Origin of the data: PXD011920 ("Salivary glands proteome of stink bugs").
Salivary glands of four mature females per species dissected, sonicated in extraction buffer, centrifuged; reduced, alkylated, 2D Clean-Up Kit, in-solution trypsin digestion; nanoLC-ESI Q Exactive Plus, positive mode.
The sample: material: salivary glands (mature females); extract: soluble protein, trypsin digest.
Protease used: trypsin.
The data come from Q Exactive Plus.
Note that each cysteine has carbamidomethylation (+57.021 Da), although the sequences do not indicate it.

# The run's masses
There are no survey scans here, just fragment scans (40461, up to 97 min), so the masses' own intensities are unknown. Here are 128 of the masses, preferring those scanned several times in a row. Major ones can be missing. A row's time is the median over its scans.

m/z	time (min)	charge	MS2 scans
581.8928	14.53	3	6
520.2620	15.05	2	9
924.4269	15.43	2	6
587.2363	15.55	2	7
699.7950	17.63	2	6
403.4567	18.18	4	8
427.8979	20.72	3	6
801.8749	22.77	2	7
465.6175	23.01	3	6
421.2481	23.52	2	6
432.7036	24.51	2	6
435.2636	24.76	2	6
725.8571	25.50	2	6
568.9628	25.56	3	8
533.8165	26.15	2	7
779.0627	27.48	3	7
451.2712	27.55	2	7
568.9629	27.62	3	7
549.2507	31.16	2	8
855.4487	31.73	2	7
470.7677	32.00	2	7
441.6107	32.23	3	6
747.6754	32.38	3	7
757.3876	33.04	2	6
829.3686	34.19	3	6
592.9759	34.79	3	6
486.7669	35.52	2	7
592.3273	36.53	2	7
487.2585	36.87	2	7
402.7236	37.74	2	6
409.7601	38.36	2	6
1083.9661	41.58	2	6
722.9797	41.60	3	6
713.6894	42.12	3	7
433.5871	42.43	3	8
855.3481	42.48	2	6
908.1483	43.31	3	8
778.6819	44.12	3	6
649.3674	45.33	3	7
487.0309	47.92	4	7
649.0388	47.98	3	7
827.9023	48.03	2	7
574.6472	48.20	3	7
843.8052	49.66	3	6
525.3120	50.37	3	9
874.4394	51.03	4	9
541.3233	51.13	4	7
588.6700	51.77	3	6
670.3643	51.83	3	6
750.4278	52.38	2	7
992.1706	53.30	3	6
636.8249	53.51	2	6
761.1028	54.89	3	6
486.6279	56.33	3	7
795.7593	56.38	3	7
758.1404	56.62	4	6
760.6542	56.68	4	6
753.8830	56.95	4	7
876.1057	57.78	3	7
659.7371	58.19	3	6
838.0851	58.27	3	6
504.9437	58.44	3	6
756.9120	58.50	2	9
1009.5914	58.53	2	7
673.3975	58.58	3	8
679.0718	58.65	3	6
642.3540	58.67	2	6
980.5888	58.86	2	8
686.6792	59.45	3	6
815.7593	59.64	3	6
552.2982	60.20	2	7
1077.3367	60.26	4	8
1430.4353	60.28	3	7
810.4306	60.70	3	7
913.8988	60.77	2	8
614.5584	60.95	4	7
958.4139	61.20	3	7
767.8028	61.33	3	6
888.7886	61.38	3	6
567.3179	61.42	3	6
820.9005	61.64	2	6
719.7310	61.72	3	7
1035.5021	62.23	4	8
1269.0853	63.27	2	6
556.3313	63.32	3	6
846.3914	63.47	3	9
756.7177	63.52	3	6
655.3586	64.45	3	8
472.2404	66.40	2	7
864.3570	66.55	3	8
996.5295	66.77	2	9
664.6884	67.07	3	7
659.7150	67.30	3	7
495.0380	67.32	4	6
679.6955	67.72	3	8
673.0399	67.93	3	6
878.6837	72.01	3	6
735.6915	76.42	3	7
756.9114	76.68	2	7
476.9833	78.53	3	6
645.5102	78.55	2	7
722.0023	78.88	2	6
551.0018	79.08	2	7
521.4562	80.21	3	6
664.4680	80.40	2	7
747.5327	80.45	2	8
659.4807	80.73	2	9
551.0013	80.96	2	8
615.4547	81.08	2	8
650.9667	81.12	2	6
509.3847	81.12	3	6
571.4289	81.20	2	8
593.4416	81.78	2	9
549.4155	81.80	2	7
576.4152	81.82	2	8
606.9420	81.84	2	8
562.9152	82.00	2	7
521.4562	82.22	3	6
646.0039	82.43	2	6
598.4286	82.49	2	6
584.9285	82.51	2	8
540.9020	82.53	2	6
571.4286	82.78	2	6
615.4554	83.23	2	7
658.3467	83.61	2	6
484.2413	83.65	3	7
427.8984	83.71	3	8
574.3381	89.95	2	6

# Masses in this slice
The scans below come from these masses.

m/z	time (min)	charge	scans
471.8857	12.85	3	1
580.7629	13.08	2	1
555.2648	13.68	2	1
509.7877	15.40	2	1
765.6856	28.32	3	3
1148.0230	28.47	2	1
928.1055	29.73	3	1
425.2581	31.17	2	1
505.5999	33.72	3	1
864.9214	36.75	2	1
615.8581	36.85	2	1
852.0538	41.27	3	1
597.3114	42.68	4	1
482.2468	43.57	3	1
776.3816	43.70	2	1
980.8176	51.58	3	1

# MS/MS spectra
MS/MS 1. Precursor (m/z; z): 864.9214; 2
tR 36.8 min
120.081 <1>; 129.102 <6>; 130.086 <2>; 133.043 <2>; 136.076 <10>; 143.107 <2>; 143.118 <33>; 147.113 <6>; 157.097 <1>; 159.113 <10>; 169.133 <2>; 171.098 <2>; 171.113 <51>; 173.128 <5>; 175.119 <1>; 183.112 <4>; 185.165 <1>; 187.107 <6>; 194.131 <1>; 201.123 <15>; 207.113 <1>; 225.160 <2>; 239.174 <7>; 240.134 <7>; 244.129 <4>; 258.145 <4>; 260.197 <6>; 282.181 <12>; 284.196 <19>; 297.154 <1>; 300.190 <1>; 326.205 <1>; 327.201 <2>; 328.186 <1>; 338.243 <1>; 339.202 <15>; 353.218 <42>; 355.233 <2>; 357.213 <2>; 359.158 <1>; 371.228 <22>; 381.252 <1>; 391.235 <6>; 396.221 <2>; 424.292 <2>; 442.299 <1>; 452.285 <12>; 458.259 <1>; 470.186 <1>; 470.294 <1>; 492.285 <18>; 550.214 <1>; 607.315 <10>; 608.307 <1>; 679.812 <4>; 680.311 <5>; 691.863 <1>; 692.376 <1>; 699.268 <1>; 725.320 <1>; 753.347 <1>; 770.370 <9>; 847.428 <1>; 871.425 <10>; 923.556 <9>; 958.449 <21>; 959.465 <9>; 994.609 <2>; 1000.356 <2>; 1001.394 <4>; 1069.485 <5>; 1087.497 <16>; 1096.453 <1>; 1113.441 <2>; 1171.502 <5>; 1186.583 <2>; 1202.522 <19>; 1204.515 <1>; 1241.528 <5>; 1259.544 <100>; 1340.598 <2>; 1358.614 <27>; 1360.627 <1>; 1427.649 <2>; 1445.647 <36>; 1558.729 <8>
Annotation: 1259.544 = y11+, 171.113 = b2+, 353.218 = b4-H2O+, 1445.647 = y13+, 143.118 = a2+, 1358.614 = y12+, 371.228 = b4+, 958.449 = y8+, 1202.522 = y10+, 284.196 = b3+, 492.285 = y4+, 1087.497 = y9+, 201.123 = LS internal, 452.285 = b5-H2O+, 282.181 = VLS-H2O internal, 607.315 = y5+, 159.113 = SV-CO internal, 136.076 = Y immonium, 871.425 = y7+, 959.465 = b10+, 770.370 = y6+, 1558.729 = y14+, 391.235 = y3+, 129.102 = y1-H2O+, 147.113 = y1+, 260.197 = y2+, 187.107 = SV internal, 173.128 = LS-CO internal, 1241.528 = y11-H2O+, 1069.485 = y9-H2O+, 680.311 = y12++ M+1, 679.812 = y12++, 244.129 = SVG internal, 183.112 = LS-H2O internal, 357.213 = LSVG internal, 1340.598 = y12-H2O+, 130.086 = y1-NH3+, 359.158 = SVGD internal, 157.097 = VG internal, 753.347 = y6-NH3+, 300.190 = VLS internal, 470.294 = b5+, 442.299 = a5+
Putative peptide: AVLSVGDESTYDTMIK
Confidence: firm

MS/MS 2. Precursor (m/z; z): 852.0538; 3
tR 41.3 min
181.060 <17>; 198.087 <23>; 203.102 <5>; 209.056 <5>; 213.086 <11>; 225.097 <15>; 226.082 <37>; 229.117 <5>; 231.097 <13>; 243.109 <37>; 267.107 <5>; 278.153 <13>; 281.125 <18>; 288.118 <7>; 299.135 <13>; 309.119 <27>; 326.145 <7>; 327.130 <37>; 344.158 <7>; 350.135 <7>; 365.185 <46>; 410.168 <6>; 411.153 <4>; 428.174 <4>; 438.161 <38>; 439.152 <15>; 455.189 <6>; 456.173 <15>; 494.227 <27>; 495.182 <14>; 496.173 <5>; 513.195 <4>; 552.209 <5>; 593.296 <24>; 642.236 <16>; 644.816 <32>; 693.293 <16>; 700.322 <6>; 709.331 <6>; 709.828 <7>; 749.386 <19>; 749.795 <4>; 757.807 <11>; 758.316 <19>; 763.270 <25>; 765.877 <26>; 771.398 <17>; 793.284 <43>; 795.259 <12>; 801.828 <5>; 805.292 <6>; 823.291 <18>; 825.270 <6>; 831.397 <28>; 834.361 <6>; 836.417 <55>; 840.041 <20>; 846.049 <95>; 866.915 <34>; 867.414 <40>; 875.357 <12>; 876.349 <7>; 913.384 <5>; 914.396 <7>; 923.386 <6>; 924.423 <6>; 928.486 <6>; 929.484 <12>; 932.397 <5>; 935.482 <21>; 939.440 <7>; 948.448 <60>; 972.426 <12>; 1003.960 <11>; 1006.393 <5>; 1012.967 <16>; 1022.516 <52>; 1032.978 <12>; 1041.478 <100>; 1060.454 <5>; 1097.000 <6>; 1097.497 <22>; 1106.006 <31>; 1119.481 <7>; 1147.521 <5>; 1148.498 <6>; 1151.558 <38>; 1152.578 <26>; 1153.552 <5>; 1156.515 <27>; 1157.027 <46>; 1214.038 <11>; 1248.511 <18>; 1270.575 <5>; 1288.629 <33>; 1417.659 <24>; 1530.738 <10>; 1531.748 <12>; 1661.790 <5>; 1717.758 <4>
Annotation: 1041.478 = y19++, 846.049 = p-H2O+++, 948.448 = y17++, 836.417 = y8+, 1022.516 = y10+, 365.185 = y3+, 867.414 = y16++ M+1, 1151.558 = y11+, 226.082 = b2-NH3+, 327.130 = b3-NH3+, 243.109 = b2+, 866.915 = y16++, 1288.629 = y12+, 644.816 = y12++, 1106.006 = y20++, 831.397 = y15++, 494.227 = y4+, 1156.515 = y21++, 765.877 = y14++, 593.296 = y5+, 1417.659 = y13+, 1097.497 = y20-NH3++, 935.482 = y9+, 749.386 = y7+, 1248.511 = b11-H2O+, 1012.967 = y18++, 642.236 = b6-NH3+, 693.293 = b12-H2O++, 225.097 = b2-H2O+, 456.173 = b4-NH3+, 278.153 = y2+, 231.097 = TE internal, 972.426 = b18-H2O++, 1531.748 = y14+ M+1, 875.357 = b8-H2O+, 213.086 = TE-H2O internal, 1003.960 = y18-H2O++, 757.807 = b13-H2O++, 1530.738 = y14+, 326.145 = b3-H2O+, 350.135 = GEY internal, 1119.481 = b10-H2O+, 288.118 = TEG internal, 344.158 = b3+, 709.828 = y13++ M+1, 939.440 = y17-H2O++, 805.292 = b7-NH3+, 709.331 = y13++, 700.322 = y13-H2O++, 455.189 = b4-H2O+, 923.386 = b17-NH3++, 1097.000 = y20-H2O++, 229.117 = VE internal, 1147.521 = y21-H2O++, 801.828 = b14-NH3++, 1006.393 = b9-H2O+, 267.107 = EH internal, 203.102 = TE-CO internal, 1661.790 = y15+, 513.195 = b5-NH3+
Putative peptide: QNTEGEYAMLEHESVSGVVESMK
Confidence: firm

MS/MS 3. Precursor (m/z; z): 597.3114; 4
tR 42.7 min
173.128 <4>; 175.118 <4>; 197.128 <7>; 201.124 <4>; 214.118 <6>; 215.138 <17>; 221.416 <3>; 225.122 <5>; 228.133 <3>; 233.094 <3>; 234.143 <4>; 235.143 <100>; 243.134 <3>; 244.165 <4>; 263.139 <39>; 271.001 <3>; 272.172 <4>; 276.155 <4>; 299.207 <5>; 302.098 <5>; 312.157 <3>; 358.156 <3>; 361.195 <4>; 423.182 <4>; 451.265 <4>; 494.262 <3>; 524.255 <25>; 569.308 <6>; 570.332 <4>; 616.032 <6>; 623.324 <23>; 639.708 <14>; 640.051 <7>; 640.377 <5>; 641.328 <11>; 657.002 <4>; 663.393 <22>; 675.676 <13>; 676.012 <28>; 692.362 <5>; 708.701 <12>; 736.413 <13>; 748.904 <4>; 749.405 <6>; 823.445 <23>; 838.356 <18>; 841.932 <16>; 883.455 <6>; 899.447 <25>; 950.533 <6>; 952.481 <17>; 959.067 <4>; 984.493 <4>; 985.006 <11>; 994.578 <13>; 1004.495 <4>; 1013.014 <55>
Annotation: 235.143 = a2+, 1013.014 = y18++, 263.139 = b2+, 676.012 = y18+++ M+1, 899.447 = y15++, 623.324 = y5-H2O+, 215.138 = EI-CO internal, 841.932 = y14++, 675.676 = y18+++, 708.701 = y19+++, 641.328 = y5+, 214.118 = VGG internal, 749.405 = y12++ M+1, 883.455 = y7+, 692.362 = y11++, 302.098 = DGE internal, 225.122 = EI-H2O internal, 1004.495 = y18-NH3++, 984.493 = y17++, 748.904 = y12++, 276.155 = y2+, 243.134 = EI internal, 494.262 = y4+, 228.133 = GGL internal
Putative peptide: VYVGGLDGEIKKEDLEFAFEK
Confidence: firm

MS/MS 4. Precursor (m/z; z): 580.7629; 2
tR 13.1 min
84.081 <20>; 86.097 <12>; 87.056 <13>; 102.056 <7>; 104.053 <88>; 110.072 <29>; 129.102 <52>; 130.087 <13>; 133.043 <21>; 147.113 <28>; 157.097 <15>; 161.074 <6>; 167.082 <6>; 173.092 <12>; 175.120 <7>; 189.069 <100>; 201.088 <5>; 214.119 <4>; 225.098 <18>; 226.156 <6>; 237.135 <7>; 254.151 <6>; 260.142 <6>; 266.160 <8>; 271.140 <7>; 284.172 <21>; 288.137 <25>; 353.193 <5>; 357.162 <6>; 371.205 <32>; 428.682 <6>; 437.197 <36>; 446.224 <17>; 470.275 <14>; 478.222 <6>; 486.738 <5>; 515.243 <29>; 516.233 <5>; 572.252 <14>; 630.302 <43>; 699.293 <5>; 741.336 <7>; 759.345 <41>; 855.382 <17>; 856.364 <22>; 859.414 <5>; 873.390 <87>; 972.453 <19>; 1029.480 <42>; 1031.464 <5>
Annotation: 189.069 = b2+, 104.053 = M immonium, 873.390 = y7+, 129.102 = y1-H2O+, 630.302 = y5+, 1029.480 = y9+, 759.345 = y6+, 437.197 = y7++, 371.205 = y3+, 110.072 = H immonium, 515.243 = y9++, 147.113 = y1+, 288.137 = b3+, 856.364 = y7-NH3+, 133.043 = C(cam) immonium, 284.172 = y2+, 84.081 = K-NH3 immonium, 972.453 = y8+, 225.098 = SH internal, 855.382 = y7-H2O+, 157.097 = GV internal, 572.252 = p-NH3++, 470.275 = y4+, 130.087 = y1-NH3+, 87.056 = N immonium, 266.160 = y2-H2O+, 741.336 = y6-H2O+, 271.140 = GVN internal, 102.056 = E immonium, 428.682 = y7-NH3++, 260.142 = a3+, 161.074 = a2+, 478.222 = y8-NH3++, 486.738 = y8++, 353.193 = y3-H2O+, 214.119 = VN internal
Putative peptide: MGVNECVSHK
Confidence: firm

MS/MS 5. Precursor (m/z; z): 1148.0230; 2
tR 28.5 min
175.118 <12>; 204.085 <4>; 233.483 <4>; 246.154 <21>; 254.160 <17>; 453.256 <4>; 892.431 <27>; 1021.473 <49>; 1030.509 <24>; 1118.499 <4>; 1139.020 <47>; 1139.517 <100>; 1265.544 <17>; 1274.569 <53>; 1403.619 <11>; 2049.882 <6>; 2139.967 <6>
Annotation: 1139.517 = p-NH3++, 1274.569 = b12+, 1021.473 = y8+, 1139.020 = p-H2O++, 892.431 = y7+, 1030.509 = b10+, 246.154 = y2+, 1265.544 = y10+, 254.160 = b2+, 175.118 = y1+, 1403.619 = b13+, 2049.882 = b18+, 1118.499 = y9-H2O+, 453.256 = b4+
Putative peptide: RPQAPGPNPDEDEPYAWEAR
Confidence: good

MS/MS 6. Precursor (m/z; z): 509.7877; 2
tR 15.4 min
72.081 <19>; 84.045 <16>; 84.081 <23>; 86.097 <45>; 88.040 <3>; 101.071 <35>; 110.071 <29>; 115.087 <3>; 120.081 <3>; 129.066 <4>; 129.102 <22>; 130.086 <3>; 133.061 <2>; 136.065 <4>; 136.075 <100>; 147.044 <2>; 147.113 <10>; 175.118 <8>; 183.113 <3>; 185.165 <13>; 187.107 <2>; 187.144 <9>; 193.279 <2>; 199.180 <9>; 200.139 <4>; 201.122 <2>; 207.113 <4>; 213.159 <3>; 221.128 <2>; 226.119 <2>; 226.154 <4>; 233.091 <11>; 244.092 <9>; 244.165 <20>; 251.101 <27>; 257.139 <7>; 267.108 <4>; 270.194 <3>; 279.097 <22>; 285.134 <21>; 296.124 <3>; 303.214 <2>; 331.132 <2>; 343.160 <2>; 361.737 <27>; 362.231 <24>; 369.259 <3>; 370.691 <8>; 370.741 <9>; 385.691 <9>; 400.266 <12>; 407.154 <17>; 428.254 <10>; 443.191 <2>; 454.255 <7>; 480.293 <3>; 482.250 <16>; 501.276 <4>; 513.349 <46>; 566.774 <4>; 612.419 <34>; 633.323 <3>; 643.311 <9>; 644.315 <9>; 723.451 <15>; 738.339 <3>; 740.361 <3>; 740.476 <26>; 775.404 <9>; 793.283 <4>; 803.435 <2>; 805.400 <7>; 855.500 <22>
Annotation: 136.075 = Y immonium, 513.349 = y4+, 86.097 = L/I immonium, 101.071 = Q immonium, 612.419 = y5+, 251.101 = a2+, 740.476 = y6+, 362.231 = y6-NH3++, 84.081 = K-NH3 immonium, 855.500 = y7+, 279.097 = b2+, 129.102 = y1-H2O+, 244.165 = y2+, 72.081 = V immonium, 407.154 = b3+, 84.045 = Q-NH3 immonium, 723.451 = y6-NH3+, 185.165 = VL-CO internal, 400.266 = y3+, 147.113 = y1+, 428.254 = y7++, 370.741 = y6++, 775.404 = b6+, 244.092 = DQ internal, 226.154 = y2-H2O+, 501.276 = p-NH3++, 270.194 = LR internal, 130.086 = y1-NH3+, 88.040 = D immonium, 369.259 = VLR internal, 213.159 = VL internal, 343.160 = DQV internal
Putative peptide: YDQVLRPK
Confidence: firm

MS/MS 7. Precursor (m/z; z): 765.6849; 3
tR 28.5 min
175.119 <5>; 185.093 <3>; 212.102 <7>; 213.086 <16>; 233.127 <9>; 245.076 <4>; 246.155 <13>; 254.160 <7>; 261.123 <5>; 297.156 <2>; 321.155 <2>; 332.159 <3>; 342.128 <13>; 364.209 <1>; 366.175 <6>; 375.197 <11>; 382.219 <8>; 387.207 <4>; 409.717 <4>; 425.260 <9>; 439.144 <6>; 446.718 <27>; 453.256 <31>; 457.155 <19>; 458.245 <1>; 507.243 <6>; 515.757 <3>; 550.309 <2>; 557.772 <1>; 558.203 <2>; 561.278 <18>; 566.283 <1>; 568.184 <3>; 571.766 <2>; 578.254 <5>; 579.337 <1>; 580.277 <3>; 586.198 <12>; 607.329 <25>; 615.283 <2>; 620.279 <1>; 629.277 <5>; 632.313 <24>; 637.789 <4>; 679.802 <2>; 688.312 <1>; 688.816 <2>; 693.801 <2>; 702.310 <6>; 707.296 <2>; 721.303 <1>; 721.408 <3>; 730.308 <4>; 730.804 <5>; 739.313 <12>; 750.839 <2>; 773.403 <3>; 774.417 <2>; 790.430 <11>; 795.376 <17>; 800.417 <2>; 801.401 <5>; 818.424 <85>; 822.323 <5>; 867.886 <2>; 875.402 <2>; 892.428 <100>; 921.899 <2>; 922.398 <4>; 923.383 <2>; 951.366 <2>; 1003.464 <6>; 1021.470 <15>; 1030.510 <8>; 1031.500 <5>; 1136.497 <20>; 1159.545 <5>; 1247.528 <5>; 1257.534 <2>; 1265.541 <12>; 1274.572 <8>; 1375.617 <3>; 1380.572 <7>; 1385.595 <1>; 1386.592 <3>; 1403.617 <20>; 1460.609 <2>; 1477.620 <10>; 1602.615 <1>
Same neutral mass as scan 5, at another charge and at about the same time. Recurring here: scan 5's b10+, b12+, b13+, y1+, y2+, y7+, y8+ and y10+.
Annotation: 892.428 = y7+, 818.424 = b8+, 453.256 = b4+, 446.718 = y7++, 607.329 = b6+, 632.313 = y5+, 1136.497 = y9+, 1403.617 = b13+, 457.155 = PDED internal, 561.278 = y4+, 795.376 = y6+, 213.086 = PD internal, 1021.470 = y8+, 246.155 = y2+, 342.128 = PDE internal, 739.313 = y12++, 1265.541 = y10+, 586.198 = PDEDE internal, 790.430 = a8+, 375.197 = y3+, 1477.620 = y12+, 425.260 = a4+, 233.127 = PY-CO internal, 1274.572 = b12+, 382.219 = b3+, 1030.510 = b10+, 1380.572 = y11+, 254.160 = b2+, 212.102 = PN internal, 507.243 = b10-NH3++, 1003.464 = y8-H2O+, 366.175 = PGPN internal, 702.310 = b13++, 1247.528 = y10-H2O+, 629.277 = b12-NH3++, 1159.545 = b11+, 261.123 = PY internal, 801.401 = b8-NH3+, 175.119 = y1+, 730.804 = y12-NH3++, 578.254 = PGPNPD internal, 922.398 = y16++ M+1, 409.717 = b8++, 730.308 = y12-H2O++, 245.076 = DE internal, 637.789 = b12++, 332.159 = PYA internal, 1375.617 = a13+, 185.093 = PD-CO internal, 1386.592 = b13-NH3+, 580.277 = b11++, 515.757 = b10++, 693.801 = b13-NH3++, 571.766 = b11-NH3++, 800.417 = b8-H2O+, 921.899 = y16++, 550.309 = b5+, 867.886 = b16++, 875.402 = y7-NH3+, 297.156 = PQA internal, 750.839 = b14++, 615.283 = y5-NH3+, 1385.595 = b13-H2O+, 458.245 = b9++, 579.337 = a6+, 364.209 = b3-H2O+
Putative peptide: RPQAPGPNPDEDEPYAWEAR
Confidence: firm

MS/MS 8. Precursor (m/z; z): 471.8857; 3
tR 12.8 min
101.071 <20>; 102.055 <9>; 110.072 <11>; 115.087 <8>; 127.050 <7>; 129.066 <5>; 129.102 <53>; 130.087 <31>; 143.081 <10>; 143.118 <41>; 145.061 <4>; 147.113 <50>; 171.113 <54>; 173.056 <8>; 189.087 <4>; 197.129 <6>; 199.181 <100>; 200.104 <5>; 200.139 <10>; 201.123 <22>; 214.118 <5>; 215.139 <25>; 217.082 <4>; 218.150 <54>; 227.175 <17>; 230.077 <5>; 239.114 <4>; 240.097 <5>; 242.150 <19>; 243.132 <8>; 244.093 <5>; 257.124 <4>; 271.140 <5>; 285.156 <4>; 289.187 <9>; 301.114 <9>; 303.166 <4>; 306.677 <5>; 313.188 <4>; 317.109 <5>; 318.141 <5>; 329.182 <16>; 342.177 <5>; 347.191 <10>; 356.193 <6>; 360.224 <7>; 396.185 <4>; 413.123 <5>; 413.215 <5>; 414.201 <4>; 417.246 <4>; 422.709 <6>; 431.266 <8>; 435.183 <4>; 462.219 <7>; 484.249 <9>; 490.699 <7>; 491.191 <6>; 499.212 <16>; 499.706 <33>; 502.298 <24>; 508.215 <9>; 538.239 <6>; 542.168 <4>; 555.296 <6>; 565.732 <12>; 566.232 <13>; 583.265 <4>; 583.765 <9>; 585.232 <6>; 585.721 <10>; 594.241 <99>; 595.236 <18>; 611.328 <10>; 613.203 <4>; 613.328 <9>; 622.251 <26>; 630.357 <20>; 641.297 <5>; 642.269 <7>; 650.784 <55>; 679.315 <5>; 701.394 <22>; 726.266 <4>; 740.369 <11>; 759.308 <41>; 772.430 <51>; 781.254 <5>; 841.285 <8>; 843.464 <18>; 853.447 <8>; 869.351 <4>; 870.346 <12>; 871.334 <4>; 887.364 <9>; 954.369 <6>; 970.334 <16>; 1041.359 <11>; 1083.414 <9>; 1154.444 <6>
Annotation: 199.181 = a2+, 594.241 = y10++, 650.784 = y11++, 171.113 = LG internal, 218.150 = y2+, 129.102 = y1-H2O+, 147.113 = y1+, 759.308 = y6+, 143.118 = LG-CO internal, 499.706 = y8-NH3++, 130.087 = y1-NH3+, 622.251 = y5+, 201.123 = y2-NH3+, 101.071 = Q immonium, 227.175 = b2+, 329.182 = y3-H2O+, 499.212 = y8-H2O++, 566.232 = y9++ M+1, 565.732 = y9++, 870.346 = y7-NH3+, 110.072 = H immonium, 200.139 = y2-H2O+, 347.191 = y3+, 301.114 = GDQ internal, 508.215 = y8++, 887.364 = y7+, 102.055 = E immonium, 173.056 = GD internal, 462.219 = y4+, 642.269 = y11-NH3++, 585.232 = y10-H2O++, 244.093 = DQ internal, 413.123 = HCD internal, 414.201 = LGDQ internal, 435.183 = y7-H2O++, 869.351 = y7-H2O+, 542.168 = HCDE internal, 257.124 = QQ internal, 145.061 = GD-CO internal
Putative peptide: ILGDQQHCDEAK
Confidence: firm

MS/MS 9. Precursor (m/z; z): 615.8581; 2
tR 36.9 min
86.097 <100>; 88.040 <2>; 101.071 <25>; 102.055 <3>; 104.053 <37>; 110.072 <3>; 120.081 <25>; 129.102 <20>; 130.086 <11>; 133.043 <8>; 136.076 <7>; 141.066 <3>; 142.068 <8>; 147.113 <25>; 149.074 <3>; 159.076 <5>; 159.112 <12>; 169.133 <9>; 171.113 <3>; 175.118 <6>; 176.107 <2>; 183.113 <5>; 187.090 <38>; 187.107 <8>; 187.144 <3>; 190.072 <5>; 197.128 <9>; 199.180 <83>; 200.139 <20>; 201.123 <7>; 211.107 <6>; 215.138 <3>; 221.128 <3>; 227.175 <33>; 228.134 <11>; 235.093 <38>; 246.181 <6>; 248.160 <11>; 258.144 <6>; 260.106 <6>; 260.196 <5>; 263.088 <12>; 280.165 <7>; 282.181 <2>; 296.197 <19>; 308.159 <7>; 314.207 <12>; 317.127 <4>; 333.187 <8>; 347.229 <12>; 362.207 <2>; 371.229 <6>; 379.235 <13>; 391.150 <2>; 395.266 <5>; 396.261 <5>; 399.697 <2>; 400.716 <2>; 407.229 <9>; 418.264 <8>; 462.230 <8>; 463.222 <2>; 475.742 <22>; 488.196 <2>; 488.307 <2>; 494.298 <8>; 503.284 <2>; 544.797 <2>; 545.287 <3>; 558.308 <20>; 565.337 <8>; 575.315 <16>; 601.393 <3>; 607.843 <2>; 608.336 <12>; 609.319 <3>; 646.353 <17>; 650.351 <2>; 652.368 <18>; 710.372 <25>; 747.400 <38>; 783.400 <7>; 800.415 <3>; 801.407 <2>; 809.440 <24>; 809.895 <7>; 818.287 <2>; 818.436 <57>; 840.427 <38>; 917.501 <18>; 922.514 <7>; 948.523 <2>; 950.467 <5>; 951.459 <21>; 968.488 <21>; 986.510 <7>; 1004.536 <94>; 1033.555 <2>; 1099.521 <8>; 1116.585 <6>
Annotation: 86.097 = L/I immonium, 1004.536 = y10+, 199.180 = a2+, 818.436 = y8+, 747.400 = y7+, 227.175 = b2+, 296.197 = b3-H2O+, 917.501 = y9+, 646.353 = y6+, 575.315 = y5+, 314.207 = b3+, 159.112 = SV-CO internal, 333.187 = y3+, 462.230 = y4+, 187.107 = SV internal, 201.123 = IS internal, 175.118 = y1+, 258.144 = SVA internal, 371.229 = ISVA internal, 183.113 = IS-H2O internal, 395.266 = b4-H2O+, 159.076 = TG internal, 171.113 = VA internal, 102.055 = E immonium, 141.066 = TG-H2O internal, 801.407 = y8-NH3+, 400.716 = y8-H2O++
Putative peptide: LISVATALETGR
Confidence: firm
Looks chimeric with: MMQGMSFASLK (2+), giving 147.113 = y1+, 260.196 = y2+, 263.088 = b2+, 347.229 = y3+, 418.264 = y4+, 565.337 = y5+, 652.368 = y6+, 840.427 = y8+, 968.488 = y9+, 1099.521 = y10+

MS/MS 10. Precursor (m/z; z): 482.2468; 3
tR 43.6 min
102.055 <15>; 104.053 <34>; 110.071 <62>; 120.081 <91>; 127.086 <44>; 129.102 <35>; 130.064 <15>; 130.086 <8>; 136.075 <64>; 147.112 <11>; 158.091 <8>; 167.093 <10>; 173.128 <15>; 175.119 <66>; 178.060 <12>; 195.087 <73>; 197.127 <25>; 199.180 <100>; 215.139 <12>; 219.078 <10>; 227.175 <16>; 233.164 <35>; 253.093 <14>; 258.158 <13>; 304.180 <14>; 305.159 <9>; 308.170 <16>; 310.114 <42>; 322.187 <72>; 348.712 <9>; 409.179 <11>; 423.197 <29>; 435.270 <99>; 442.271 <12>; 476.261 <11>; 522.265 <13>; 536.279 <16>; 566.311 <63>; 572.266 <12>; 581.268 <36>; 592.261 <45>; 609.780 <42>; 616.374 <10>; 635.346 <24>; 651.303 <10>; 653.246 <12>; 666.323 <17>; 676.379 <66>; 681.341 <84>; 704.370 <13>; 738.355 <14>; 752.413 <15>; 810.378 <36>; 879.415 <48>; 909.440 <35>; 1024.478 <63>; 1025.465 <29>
Annotation: 199.180 = a2+, 435.270 = y3+, 120.081 = F immonium, 681.341 = y5+, 195.087 = GH internal, 322.187 = y2+, 175.119 = y1+, 566.311 = y4+, 1024.478 = y8+, 110.071 = H immonium, 879.415 = b8+, 609.780 = y10++, 310.114 = GHD internal, 581.268 = y9++, 810.378 = y6+, 909.440 = y7+, 104.053 = M immonium, 423.197 = LGHD internal, 635.346 = b6+, 666.323 = y11++, 227.175 = b2+, 536.279 = b5+, 308.170 = LGH internal, 102.055 = E immonium, 253.093 = HD internal, 572.266 = y9-H2O++, 409.179 = GHDV internal, 167.093 = GH-CO internal, 305.159 = y2-NH3+, 158.091 = y1-NH3+
Putative peptide: LLGHDVEDMLFR
Confidence: firm

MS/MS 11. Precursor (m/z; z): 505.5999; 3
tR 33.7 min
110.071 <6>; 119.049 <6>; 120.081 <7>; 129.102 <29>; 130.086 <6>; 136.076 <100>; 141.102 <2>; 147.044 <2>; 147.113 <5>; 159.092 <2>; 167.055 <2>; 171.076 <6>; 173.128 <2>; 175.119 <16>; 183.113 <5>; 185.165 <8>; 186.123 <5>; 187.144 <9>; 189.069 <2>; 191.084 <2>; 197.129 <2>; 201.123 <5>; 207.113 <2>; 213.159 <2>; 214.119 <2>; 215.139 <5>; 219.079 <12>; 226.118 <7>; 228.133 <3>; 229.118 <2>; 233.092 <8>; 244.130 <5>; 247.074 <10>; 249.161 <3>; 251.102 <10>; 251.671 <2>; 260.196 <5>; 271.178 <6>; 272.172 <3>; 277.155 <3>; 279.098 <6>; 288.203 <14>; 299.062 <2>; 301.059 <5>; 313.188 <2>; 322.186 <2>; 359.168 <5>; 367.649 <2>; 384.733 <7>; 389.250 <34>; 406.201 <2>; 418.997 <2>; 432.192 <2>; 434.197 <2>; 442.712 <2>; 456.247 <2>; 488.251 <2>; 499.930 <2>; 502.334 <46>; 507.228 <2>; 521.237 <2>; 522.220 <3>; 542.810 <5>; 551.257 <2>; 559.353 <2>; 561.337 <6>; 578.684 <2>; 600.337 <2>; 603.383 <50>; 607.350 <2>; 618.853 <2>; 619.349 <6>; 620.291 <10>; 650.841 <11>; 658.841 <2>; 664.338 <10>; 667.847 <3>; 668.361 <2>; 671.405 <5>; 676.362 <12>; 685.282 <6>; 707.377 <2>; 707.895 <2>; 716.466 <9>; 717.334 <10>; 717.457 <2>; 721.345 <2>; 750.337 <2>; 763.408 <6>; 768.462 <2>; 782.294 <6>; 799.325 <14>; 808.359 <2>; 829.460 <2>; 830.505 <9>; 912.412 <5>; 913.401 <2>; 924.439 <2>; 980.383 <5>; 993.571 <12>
Annotation: 136.076 = Y immonium, 603.383 = y5+, 502.334 = y4+, 389.250 = y3+, 175.119 = y1+, 799.325 = b6+, 288.203 = y2+, 676.362 = y11++, 993.571 = y8+, 251.102 = a2+, 716.466 = y6+, 830.505 = y7+, 187.144 = LT-CO internal, 561.337 = y9++, 279.098 = b2+, 271.178 = y2-NH3+, 782.294 = b6-NH3+, 685.282 = b5+, 215.139 = LT internal, 186.123 = y3-H2O++, 244.130 = DK internal, 912.412 = b7+, 522.220 = b4+, 667.847 = y11-NH3++, 228.133 = NL internal, 618.853 = y10++, 507.228 = b8++, 251.671 = y4++, 197.129 = LT-H2O internal, 521.237 = DKYN internal
Putative peptide: YDDKYNLTLTIR
Confidence: firm

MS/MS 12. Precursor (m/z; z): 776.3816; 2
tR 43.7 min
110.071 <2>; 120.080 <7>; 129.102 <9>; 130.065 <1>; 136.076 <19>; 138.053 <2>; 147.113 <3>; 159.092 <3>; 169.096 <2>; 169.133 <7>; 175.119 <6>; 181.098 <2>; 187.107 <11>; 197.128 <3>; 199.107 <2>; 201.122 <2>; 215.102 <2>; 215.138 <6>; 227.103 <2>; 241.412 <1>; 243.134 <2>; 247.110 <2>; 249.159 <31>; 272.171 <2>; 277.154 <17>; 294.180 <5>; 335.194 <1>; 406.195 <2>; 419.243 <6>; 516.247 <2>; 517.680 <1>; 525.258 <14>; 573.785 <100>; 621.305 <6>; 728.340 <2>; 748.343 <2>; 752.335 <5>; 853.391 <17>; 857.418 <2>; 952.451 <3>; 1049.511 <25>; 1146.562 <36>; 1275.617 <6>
Annotation: 573.785 = y10++, 1146.562 = y10+, 249.159 = a2+, 1049.511 = y9+, 136.076 = Y immonium, 277.154 = b2+, 853.391 = y7+, 525.258 = y9++, 169.133 = PV-CO internal, 621.305 = y5+, 419.243 = y3+, 1275.617 = y11+, 175.119 = y1+, 294.180 = PPV internal, 752.335 = y6+, 952.451 = y8+, 197.128 = PV internal, 406.195 = b3+, 227.103 = EP internal, 516.247 = y9-H2O++, 201.122 = VT internal, 199.107 = EP-CO internal
Putative peptide: LYEPPVTMSDMLR
Confidence: firm

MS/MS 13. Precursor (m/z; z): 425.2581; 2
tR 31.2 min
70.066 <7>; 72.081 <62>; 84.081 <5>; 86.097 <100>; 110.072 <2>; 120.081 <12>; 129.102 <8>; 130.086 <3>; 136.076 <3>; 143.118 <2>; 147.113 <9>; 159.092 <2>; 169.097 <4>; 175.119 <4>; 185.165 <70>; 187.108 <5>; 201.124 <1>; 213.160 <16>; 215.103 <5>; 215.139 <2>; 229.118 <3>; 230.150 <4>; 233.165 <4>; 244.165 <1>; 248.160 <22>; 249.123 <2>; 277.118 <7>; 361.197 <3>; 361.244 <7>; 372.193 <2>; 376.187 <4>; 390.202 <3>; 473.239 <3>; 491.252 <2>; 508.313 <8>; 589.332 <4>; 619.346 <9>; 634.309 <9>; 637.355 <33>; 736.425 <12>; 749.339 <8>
Annotation: 86.097 = L/I immonium, 185.165 = a2+, 72.081 = V immonium, 637.355 = y5+, 248.160 = y2+, 213.160 = b2+, 736.425 = y6+, 120.081 = F immonium, 147.113 = y1+, 619.346 = y5-H2O+, 129.102 = y1-H2O+, 508.313 = y4+, 361.244 = y3+, 277.118 = EF internal, 84.081 = K-NH3 immonium, 376.187 = VEF internal, 230.150 = y2-H2O+, 390.202 = EFL internal, 130.086 = y1-NH3+, 229.118 = VE internal, 491.252 = EFLT internal, 249.123 = EF-CO internal, 215.139 = LT internal, 372.193 = EFL-H2O internal, 201.124 = VE-CO internal
Putative peptide: LVEFLTK
Confidence: firm

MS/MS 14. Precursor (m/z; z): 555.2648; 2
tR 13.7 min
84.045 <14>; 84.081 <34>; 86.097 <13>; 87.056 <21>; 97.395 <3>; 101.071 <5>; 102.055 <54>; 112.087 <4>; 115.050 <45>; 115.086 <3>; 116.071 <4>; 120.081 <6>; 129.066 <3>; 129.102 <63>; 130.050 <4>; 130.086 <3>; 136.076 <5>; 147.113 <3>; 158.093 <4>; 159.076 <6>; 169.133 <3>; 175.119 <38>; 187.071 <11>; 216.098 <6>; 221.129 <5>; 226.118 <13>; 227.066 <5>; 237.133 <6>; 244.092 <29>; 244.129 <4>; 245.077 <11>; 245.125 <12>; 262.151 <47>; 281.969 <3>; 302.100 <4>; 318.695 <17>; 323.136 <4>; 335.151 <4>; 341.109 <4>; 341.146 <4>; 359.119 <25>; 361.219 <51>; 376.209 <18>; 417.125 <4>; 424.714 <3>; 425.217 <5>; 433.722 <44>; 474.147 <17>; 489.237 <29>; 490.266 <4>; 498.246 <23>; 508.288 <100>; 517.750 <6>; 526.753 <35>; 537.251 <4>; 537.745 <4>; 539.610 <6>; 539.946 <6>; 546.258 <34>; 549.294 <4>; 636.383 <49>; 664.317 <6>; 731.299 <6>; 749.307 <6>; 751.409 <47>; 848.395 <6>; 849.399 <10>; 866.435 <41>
Annotation: none
Putative peptide: no peptide assigned

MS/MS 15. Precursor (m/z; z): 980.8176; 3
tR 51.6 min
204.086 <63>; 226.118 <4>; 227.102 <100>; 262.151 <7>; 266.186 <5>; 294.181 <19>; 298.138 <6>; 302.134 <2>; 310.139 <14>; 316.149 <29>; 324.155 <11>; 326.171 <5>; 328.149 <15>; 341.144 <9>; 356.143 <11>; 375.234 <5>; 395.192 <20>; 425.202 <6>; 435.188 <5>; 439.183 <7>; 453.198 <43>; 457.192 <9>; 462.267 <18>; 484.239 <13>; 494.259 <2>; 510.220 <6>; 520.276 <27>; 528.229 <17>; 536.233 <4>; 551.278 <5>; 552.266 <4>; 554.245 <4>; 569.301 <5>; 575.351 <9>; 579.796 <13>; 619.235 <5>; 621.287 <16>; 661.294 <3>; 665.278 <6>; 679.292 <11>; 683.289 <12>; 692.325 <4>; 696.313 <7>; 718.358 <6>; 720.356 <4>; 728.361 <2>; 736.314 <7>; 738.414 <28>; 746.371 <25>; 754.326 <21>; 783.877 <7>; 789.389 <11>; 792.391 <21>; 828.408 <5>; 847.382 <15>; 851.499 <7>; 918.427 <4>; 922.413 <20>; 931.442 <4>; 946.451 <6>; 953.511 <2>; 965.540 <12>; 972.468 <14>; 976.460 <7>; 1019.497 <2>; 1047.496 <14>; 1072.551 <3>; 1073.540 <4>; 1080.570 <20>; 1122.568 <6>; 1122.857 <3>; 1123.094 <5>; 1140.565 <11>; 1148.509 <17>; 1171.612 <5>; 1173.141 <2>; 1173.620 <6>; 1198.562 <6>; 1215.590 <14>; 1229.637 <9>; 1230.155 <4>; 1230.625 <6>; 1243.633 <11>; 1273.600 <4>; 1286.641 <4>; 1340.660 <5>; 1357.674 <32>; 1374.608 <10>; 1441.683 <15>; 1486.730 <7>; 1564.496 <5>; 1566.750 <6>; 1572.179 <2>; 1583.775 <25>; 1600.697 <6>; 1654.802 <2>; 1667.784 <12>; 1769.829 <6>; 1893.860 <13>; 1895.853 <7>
Annotation: 1357.674 = b13+, 738.414 = y6+, 1583.775 = b15+, 792.391 = b15++, 1080.570 = y9+, 462.267 = y4+, 328.149 = PET internal, 310.139 = PET-H2O internal, 965.540 = y8+, 1243.633 = y10+, 575.351 = y5+, 341.144 = PEN internal, 262.151 = y2+, 783.877 = b15-NH3++, 851.499 = y7+, 1486.730 = y12+, 1566.750 = b15-NH3+, 1769.829 = y15+, 298.138 = APE internal, 1171.612 = b11+, 375.234 = y3+, 551.278 = b6-H2O+, 1340.660 = b13-NH3+, 619.235 = PENYD internal, 1286.641 = b12+, 226.118 = b3+, 1072.551 = b10+, 1654.802 = y14+
Putative peptide: GAPETLKPMFVDAPENYDNIYLSLSR
Confidence: firm

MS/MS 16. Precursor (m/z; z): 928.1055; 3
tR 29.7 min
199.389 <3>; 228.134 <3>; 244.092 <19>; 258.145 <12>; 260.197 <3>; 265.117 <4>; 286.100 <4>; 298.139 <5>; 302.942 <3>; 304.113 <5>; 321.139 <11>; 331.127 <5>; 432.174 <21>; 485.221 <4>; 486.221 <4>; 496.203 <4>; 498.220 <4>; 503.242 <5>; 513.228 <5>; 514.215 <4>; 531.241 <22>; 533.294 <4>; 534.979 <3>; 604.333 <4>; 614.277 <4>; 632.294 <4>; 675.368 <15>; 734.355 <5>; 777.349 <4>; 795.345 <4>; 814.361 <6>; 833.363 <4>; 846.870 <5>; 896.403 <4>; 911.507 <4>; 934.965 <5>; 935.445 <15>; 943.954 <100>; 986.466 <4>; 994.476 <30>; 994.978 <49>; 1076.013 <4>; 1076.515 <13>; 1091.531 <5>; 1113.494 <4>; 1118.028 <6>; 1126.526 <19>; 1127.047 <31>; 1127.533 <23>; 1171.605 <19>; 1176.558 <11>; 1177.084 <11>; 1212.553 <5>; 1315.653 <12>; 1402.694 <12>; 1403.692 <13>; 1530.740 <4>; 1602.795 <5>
Annotation: 943.954 = y19++, 994.978 = y20++ M+1, 994.476 = y20++, 531.241 = b5+, 432.174 = b4+, 1126.526 = y22++, 244.092 = DQ internal, 1171.605 = y11+, 675.368 = y7+, 935.445 = y19-NH3++, 1403.692 = y14+ M+1, 1315.653 = y13+, 258.145 = y5-H2O++, 1402.694 = y14+, 1118.028 = y22-NH3++, 934.965 = y19-H2O++, 304.113 = b3+, 513.228 = b5-H2O+, 331.127 = SDQ internal, 503.242 = a5+, 896.403 = b8+, 614.277 = b6-H2O+, 604.333 = y6+, 533.294 = y5+, 911.507 = y9+, 777.349 = b7-H2O+, 286.100 = b3-H2O+, 1530.740 = y15+, 632.294 = b6+, 1076.013 = y21++, 795.345 = b7+, 514.215 = b5-NH3+, 265.117 = TY internal, 485.221 = PGMAQ internal, 260.197 = y2+, 228.134 = QV internal
Putative peptide: TSDQVTYTPGMAQSGSPYHVAASGEIK
Confidence: firm

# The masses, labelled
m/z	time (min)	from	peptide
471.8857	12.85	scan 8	ILGDQQHCDEAK
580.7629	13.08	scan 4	MGVNECVSHK
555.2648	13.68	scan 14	unknown
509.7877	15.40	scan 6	YDQVLRPK
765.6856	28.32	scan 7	RPQAPGPNPDEDEPYAWEAR
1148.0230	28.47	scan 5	RPQAPGPNPDEDEPYAWEAR
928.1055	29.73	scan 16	TSDQVTYTPGMAQSGSPYHVAASGEIK
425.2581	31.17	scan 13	LVEFLTK
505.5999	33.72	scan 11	YDDKYNLTLTIR
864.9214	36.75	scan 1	AVLSVGDESTYDTMIK
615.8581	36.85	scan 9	LISVATALETGR
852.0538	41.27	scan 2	QNTEGEYAMLEHESVSGVVESMK
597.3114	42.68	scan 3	VYVGGLDGEIKKEDLEFAFEK
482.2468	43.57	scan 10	LLGHDVEDMLFR
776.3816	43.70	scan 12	LYEPPVTMSDMLR
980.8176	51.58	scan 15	GAPETLKPMFVDAPENYDNIYLSLSR